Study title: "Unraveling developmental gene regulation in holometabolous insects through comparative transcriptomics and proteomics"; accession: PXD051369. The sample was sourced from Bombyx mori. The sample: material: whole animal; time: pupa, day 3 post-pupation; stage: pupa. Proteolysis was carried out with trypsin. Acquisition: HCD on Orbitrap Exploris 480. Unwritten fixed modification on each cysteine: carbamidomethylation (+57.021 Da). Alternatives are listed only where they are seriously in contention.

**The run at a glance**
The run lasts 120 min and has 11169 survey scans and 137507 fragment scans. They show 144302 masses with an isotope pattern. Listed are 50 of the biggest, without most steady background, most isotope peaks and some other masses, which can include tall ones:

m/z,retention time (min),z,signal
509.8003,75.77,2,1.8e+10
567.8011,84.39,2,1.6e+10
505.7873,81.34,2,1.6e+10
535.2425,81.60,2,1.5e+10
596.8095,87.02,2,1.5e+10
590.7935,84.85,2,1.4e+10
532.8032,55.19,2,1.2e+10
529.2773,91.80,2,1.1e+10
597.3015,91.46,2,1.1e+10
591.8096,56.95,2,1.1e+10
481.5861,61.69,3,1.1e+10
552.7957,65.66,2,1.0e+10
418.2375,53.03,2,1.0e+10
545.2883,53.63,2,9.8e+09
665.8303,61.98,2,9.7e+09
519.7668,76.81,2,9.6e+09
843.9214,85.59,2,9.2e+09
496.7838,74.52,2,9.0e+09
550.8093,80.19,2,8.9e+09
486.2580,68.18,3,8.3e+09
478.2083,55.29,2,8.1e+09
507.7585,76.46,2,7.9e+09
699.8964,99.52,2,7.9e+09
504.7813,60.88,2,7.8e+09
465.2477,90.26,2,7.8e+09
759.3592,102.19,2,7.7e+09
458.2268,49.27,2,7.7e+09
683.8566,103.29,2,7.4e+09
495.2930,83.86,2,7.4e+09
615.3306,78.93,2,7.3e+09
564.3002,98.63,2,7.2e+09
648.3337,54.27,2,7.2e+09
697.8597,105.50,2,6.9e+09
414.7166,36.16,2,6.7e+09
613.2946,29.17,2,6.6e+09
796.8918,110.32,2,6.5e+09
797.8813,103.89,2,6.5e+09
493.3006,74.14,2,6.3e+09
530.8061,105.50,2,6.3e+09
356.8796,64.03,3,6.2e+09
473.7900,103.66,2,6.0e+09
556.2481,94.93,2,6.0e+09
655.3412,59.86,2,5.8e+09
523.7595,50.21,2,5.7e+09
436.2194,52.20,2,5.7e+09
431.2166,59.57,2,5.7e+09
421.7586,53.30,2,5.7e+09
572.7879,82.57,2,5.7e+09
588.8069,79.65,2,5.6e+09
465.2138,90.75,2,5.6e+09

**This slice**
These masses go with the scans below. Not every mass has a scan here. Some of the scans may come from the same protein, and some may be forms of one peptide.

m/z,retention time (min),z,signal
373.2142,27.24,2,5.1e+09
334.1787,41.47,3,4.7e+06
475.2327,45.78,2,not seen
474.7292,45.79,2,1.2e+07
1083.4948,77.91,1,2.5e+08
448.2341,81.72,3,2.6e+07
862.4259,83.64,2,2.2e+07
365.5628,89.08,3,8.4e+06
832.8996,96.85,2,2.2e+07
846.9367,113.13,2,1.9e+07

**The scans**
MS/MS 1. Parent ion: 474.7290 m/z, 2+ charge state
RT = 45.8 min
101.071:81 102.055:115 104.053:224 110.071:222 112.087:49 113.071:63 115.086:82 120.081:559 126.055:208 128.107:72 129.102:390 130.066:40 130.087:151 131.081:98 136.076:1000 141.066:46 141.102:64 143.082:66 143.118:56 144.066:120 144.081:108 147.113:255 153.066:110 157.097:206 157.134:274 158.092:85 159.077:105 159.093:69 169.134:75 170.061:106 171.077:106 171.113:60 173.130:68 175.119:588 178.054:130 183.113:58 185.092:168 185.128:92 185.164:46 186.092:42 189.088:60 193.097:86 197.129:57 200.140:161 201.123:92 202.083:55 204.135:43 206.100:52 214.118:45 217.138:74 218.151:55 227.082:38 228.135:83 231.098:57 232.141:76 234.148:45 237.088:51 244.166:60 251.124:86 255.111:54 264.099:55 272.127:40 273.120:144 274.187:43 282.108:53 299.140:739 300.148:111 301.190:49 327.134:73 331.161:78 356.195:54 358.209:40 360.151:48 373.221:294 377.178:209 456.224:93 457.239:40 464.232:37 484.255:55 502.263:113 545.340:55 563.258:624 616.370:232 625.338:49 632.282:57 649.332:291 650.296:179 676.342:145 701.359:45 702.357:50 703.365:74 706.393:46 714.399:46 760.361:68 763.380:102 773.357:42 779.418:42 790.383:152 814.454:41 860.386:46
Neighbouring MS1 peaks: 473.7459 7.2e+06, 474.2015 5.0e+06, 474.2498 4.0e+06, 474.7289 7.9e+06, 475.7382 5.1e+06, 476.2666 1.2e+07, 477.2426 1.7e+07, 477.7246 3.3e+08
Suggested sequence: ASNIWSDR
Posterior probability: 0.99
Close rivals: nothing close
Peak identities:
112.087 R-NH3 immonium
131.081 a2+
141.066 b2-H2O+
158.092 y1-NH3+
159.077 b2+
159.093 W immonium
175.119 y1+
255.111 b3-H2O+
273.120 b3+
360.151 y3-NH3+
377.178 y3+
563.258 y4+
676.342 y5+
773.357 y6-NH3+
790.383 y6+
860.386 y7-NH3+

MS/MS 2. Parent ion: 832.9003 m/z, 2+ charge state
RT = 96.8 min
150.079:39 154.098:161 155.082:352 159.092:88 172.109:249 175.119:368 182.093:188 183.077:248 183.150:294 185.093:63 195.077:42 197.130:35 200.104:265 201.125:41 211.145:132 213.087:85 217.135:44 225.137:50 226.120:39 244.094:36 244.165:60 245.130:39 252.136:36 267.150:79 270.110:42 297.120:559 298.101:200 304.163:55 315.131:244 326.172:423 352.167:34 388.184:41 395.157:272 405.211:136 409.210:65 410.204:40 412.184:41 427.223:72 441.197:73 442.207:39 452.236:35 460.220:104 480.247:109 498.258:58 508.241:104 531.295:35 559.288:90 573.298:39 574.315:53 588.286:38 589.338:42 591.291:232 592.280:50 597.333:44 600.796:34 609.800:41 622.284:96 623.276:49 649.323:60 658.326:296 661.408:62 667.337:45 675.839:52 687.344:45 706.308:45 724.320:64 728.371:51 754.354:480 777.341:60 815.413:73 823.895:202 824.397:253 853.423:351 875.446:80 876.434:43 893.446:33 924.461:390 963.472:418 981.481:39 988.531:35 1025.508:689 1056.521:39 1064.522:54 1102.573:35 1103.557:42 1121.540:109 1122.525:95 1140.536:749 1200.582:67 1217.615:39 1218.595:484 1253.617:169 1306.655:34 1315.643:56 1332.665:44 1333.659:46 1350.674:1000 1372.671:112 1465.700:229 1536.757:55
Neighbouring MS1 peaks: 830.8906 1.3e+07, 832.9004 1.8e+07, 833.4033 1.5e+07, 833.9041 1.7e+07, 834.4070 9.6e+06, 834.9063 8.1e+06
Suggested sequence: QADPLDTAVYWTER
Posterior probability: 0.99
Close rivals: nothing close
Peak identities:
159.092 W immonium
172.109 a2+
175.119 y1+
182.093 b2-H2O+
183.077 b2-NH3+
183.150 internal-PL-CO
185.093 internal-DP-CO
200.104 b2+
211.145 internal-PL
213.087 internal-DP
297.120 b3-H2O+
298.101 b3-NH3+
304.163 y2+
315.131 b3+
326.172 internal-DPL
388.184 y3-NH3+
395.157 b4-NH3+
405.211 y3+
412.184 b4+
427.223 internal-PLDT
441.197 internal-DPLD
498.258 internal-PLDTA
508.241 b5-NH3+
591.291 y4+
622.284 b6-H2O+
675.839 y11++
724.320 b7-NH3+
754.354 y5+
823.895 precursor-H2O++
824.397 precursor-H2O++ iso1
853.423 y6+
893.446 b9-H2O+
924.461 y7+
1025.508 y8+
1122.525 y9-H2O+
1140.536 y9+
1253.617 y10+
1332.665 y11-H2O+
1333.659 y11-H2O+ iso1
1350.674 y11+
1465.700 y12+

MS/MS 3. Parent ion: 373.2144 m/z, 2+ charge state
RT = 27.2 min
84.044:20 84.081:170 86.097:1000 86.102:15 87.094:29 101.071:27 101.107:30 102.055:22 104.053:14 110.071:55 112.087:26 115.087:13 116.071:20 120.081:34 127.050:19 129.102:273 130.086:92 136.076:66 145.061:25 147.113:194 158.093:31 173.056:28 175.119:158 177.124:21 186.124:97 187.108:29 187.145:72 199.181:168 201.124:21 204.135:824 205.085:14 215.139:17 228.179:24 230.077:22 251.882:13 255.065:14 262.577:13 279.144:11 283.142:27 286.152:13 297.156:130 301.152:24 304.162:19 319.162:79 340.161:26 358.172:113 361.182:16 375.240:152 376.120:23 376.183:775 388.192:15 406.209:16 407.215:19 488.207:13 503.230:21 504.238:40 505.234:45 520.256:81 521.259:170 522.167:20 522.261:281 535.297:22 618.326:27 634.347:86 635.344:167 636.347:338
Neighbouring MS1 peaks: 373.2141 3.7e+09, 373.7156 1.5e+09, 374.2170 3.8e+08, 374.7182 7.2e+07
Suggested sequence: no confident match

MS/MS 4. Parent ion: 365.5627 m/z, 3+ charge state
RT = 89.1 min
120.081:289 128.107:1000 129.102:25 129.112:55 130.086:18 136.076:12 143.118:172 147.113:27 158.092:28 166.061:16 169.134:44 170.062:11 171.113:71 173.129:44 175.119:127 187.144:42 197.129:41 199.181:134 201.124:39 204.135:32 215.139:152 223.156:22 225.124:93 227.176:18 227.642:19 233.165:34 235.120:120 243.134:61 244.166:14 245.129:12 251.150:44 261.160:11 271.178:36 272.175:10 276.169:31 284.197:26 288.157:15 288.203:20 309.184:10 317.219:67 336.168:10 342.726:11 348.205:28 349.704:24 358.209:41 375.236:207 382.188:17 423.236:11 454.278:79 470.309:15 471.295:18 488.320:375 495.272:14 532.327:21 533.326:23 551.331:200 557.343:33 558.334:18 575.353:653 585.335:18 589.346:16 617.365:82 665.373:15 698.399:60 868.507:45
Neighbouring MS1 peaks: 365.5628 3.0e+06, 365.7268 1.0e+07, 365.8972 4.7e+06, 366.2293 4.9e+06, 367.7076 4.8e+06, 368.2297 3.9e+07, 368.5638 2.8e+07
Suggested sequence: ILGLFPHIGK
Posterior probability: 0.99
Close rivals: nothing close
Peak identities:
120.081 F immonium
129.102 y1-H2O+
130.086 y1-NH3+
147.113 y1+
199.181 a2+
204.135 y2+
227.176 b2+
227.642 y4++
276.169 y5++
284.197 b3+
317.219 y3+
348.205 internal-PHI
349.704 y6++
382.188 internal-FPH
454.278 y4+
495.272 internal-LFPH
551.331 y5+
698.399 y6+
868.507 y8+

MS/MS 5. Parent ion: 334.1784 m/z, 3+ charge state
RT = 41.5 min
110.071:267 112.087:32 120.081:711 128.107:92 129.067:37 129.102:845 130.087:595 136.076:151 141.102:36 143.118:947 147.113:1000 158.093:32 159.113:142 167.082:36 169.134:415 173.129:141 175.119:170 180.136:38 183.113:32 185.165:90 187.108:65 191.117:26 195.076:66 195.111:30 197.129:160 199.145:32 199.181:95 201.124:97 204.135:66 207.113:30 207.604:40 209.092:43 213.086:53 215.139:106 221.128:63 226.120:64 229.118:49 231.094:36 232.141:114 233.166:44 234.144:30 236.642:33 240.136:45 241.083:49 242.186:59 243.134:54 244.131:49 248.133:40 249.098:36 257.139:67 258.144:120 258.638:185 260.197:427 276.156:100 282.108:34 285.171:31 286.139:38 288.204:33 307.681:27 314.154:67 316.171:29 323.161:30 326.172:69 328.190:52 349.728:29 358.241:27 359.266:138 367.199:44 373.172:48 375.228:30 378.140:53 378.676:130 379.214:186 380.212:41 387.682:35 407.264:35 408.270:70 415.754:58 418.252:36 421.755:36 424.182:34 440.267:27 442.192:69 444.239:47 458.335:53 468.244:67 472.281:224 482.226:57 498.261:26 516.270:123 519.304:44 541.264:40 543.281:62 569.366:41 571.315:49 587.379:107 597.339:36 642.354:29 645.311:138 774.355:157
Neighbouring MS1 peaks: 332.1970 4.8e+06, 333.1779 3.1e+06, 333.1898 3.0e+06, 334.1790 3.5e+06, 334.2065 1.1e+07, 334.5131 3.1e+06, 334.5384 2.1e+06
Suggested sequence: IIEEHFGR
Posterior probability: 0.99
Close rivals: nothing close
Peak identities:
110.071 H immonium
112.087 R-NH3 immonium
120.081 F immonium
158.093 y1-NH3+
175.119 y1+
199.181 a2+
232.141 y2+
258.638 y4++
314.154 y5-H2O++
323.161 y5++
378.676 y6-H2O++
379.214 y3+
387.682 y6++
498.261 y4-H2O+
516.270 y4+
645.311 y5+
774.355 y6+

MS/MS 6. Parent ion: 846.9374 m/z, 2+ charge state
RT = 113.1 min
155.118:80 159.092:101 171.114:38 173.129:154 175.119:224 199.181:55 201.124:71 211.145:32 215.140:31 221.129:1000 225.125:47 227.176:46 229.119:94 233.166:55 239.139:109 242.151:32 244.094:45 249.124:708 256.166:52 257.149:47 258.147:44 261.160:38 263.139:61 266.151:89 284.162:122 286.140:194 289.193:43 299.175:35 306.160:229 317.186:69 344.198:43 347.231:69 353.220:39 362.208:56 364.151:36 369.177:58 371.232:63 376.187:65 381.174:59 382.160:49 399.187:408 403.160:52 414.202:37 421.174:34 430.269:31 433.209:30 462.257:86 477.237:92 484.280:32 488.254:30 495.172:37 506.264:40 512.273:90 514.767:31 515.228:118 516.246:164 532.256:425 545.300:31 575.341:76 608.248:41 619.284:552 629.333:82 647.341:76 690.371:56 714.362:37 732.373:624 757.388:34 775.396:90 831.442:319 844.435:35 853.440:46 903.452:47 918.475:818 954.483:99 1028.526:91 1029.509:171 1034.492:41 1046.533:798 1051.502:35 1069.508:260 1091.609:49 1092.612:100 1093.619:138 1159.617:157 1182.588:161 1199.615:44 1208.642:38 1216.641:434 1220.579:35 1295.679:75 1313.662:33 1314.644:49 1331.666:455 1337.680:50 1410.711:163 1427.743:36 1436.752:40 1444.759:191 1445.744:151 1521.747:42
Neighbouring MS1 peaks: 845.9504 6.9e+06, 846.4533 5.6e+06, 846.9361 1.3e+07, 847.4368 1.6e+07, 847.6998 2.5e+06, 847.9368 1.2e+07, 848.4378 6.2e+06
Suggested sequence: TFLDGLQSVLSPEMR
Posterior probability: 0.99
Close rivals: nothing close
Peak identities:
171.114 internal-GL
173.129 internal-LS-CO
175.119 y1+
201.124 internal-LS
221.129 a2+
229.119 internal-LD
233.166 internal-FL-CO
242.151 internal-LQ
249.124 b2+
261.160 internal-FL
286.140 internal-LDG
306.160 y2+
344.198 b3-H2O+
362.208 b3+
376.187 internal-FLD
414.202 internal-DGLQ
433.209 internal-FLDG
477.237 b4+
514.767 y9-H2O++
515.228 y4-NH3+
516.246 b5-H2O+
532.256 y4+
619.284 y5+
629.333 b6-H2O+
647.341 b6+
714.362 y6-H2O+
732.373 y6+
757.388 b7-H2O+
775.396 b7+
831.442 y7+
918.475 y8+
1028.526 y9-H2O+
1029.509 y9-NH3+
1046.533 y9+
1159.617 y10+
1199.615 y11-NH3+
1216.641 y11+
1313.662 y12-H2O+
1314.644 y12-NH3+
1331.666 y12+
1444.759 y13+

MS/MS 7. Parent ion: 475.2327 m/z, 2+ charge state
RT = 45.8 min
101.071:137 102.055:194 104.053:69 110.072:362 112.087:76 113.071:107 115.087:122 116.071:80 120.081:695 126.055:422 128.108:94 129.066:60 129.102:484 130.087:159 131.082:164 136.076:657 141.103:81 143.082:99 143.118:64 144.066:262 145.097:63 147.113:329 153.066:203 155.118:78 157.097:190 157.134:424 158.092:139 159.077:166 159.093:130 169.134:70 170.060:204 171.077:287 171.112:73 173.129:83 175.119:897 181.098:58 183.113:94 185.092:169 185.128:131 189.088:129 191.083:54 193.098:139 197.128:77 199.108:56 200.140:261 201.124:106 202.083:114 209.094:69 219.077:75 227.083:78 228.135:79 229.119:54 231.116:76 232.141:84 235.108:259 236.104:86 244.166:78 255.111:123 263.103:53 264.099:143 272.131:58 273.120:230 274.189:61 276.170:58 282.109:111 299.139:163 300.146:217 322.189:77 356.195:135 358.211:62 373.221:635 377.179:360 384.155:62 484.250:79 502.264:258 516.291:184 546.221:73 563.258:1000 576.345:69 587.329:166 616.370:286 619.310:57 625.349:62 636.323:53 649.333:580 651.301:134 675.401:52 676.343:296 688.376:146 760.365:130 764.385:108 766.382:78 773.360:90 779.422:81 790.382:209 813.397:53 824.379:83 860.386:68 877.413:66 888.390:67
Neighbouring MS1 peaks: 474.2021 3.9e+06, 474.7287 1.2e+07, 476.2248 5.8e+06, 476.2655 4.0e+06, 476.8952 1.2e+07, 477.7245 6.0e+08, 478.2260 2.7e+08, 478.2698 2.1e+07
Suggested sequence: ASNIWSDR via the M+1 peak
Posterior probability: 0.99
Close rivals: nothing close
Peak identities:
112.087 R-NH3 immonium
131.082 a2+
158.092 y1-NH3+
159.077 b2+
159.093 W immonium
175.119 y1+
255.111 b3-H2O+
273.120 b3+
377.179 y3+
563.258 y4+
676.343 y5+
773.360 y6-NH3+
790.382 y6+
860.386 y7-NH3+
877.413 y7+

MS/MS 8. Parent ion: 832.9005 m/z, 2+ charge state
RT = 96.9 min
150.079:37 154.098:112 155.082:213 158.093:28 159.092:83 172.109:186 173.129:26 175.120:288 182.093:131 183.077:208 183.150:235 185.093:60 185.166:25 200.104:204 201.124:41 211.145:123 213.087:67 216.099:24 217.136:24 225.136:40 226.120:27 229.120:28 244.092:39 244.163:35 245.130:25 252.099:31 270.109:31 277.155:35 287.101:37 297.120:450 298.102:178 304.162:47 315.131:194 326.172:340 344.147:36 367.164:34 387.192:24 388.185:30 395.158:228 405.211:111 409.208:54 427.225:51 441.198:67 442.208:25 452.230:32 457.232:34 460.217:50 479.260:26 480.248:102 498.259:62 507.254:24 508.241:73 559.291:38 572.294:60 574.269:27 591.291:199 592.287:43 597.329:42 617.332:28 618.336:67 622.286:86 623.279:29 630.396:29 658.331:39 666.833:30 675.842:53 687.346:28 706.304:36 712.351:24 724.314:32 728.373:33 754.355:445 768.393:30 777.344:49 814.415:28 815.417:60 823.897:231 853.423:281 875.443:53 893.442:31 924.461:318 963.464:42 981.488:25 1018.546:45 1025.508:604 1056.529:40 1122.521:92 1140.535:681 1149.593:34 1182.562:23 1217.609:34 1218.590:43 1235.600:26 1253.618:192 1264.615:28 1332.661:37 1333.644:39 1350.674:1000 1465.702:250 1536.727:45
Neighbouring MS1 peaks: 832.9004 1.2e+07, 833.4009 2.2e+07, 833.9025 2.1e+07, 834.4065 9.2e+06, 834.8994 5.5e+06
Same precursor as scan 2 and at about the same time. The peaks in common include scan 2's y6+, y7+, y8+, y9+, y10+, y11+, y11++ and y12+.
Suggested sequence: QADPLDTAVYWTER
Posterior probability: 0.99
Close rivals: nothing close
Peak identities:
158.093 y1-NH3+
159.092 W immonium
172.109 a2+
175.120 y1+
182.093 b2-H2O+
183.077 b2-NH3+
183.150 internal-PL-CO
185.093 internal-DP-CO
200.104 b2+
201.124 internal-LD-CO
211.145 internal-PL
213.087 internal-DP
229.120 internal-LD
297.120 b3-H2O+
298.102 b3-NH3+
304.162 y2+
315.131 b3+
326.172 internal-DPL
387.192 internal-DTAV
388.185 y3-NH3+
395.158 b4-NH3+
405.211 y3+
441.198 internal-DPLD
498.259 internal-PLDTA
507.254 b5-H2O+
508.241 b5-NH3+
574.269 y4-NH3+
591.291 y4+
597.329 internal-PLDTAV
622.286 b6-H2O+
666.833 y11-H2O++
675.842 y11++
724.314 b7-NH3+
754.355 y5+
823.897 precursor-H2O++
853.423 y6+
893.442 b9-H2O+
924.461 y7+
1025.508 y8+
1122.521 y9-H2O+
1140.535 y9+
1235.600 y10-H2O+
1253.618 y10+
1332.661 y11-H2O+
1333.644 y11-NH3+
1350.674 y11+
1465.702 y12+
1536.727 y13+

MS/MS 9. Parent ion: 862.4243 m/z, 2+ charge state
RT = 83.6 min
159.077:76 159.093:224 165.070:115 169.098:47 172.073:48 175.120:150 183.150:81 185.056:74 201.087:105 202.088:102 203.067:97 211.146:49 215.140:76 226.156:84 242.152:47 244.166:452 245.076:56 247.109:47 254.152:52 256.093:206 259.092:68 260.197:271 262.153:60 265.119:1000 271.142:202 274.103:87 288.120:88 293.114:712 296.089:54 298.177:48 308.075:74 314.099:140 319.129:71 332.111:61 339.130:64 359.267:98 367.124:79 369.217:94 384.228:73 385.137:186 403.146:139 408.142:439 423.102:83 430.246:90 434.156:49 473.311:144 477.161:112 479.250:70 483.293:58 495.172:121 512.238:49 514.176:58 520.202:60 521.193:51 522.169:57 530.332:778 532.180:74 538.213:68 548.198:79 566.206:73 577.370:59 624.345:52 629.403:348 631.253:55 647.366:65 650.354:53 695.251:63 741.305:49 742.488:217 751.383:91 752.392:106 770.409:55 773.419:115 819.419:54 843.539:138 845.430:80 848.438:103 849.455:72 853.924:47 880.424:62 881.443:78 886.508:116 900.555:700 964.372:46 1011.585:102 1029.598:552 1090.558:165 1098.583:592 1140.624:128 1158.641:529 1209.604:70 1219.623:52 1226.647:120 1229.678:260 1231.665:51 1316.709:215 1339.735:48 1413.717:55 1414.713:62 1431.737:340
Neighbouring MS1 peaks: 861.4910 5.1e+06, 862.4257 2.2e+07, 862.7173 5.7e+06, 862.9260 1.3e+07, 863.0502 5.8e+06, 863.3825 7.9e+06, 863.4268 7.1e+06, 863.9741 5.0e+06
Suggested sequence: YEDSAEEGTLVGNVLK
Posterior probability: 0.99
Close rivals: nothing close
Peak identities:
159.077 internal-SA
172.073 internal-GN
185.056 internal-DS-H2O
201.087 internal-AE
203.067 internal-DS
215.140 internal-TL
245.076 internal-ED
256.093 internal-DSA-H2O
259.092 internal-EE
260.197 y2+
265.119 a2+
271.142 internal-VGN
274.103 internal-DSA
288.120 internal-SAE
293.114 b2+
314.099 internal-EDS-H2O
332.111 internal-EDS
359.267 y3+
384.228 internal-LVGN
403.146 internal-EDSA
408.142 b3+
473.311 y4+
477.161 b4-H2O+
495.172 b4+
530.332 y5+
538.213 a5+
548.198 b5-H2O+
566.206 b5+
629.403 y6+
695.251 b6+
742.488 y7+
843.539 y8+
900.555 y9+
1011.585 y10-H2O+
1029.598 y10+
1140.624 y11-H2O+
1158.641 y11+
1229.678 y12+
1316.709 y13+
1413.717 y14-H2O+
1414.713 y14-NH3+
1431.737 y14+

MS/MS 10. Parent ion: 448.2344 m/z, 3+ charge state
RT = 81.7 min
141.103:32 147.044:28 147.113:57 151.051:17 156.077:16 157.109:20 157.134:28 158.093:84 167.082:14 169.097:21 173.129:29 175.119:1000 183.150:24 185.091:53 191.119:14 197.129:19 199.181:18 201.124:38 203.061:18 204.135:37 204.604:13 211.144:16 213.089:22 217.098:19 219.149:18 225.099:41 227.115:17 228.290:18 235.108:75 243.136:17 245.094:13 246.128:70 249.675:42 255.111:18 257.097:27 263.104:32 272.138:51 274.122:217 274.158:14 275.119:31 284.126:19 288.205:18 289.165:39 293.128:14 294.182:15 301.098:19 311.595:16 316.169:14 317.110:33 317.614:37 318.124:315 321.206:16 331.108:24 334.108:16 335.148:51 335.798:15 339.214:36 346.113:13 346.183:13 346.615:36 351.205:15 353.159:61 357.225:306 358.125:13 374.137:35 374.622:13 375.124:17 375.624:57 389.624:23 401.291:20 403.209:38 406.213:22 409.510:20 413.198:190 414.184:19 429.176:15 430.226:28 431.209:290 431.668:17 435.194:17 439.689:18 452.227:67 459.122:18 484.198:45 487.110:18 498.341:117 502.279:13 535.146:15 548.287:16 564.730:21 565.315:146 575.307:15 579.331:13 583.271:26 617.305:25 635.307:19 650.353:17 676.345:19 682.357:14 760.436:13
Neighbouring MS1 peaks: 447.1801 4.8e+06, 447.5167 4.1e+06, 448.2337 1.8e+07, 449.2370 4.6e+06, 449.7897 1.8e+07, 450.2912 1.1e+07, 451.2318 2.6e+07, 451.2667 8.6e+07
Suggested sequence: SHQMVFDPLLR
Posterior probability: 0.90
Close rivals: nothing close
Peak identities:
157.109 y1-H2O+
158.093 y1-NH3+
175.119 y1+
225.099 b2+
249.675 y4++
288.205 y2+
335.148 b3-H2O+
353.159 b3+
401.291 y3+
414.184 b7-H2O++
484.198 b4+
498.341 y4+
583.271 b5+
760.436 y6+

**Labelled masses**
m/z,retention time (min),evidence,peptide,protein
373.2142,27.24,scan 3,unassigned,-
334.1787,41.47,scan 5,IIEEHFGR,UGT46A1
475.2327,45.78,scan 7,ASNIWSDR via the M+1 peak,UGT46A1
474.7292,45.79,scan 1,ASNIWSDR,UGT46A1
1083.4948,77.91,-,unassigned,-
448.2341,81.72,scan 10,SHQMVFDPLLR,a variant or close relative of UGT46A1
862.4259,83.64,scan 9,YEDSAEEGTLVGNVLK,UGT46A1
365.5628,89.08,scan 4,ILGLFPHIGK,UGT46A1
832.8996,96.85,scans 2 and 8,QADPLDTAVYWTER,UGT46A1
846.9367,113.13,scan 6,TFLDGLQSVLSPEMR,UGT46A1

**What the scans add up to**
- Scans 1, 2, 4, 5, 6, 7, 8, 9 and 10: 7 peptides of UDP-glucuronosyltransferase (UGT46A1, G9LPW0) or of its close relatives.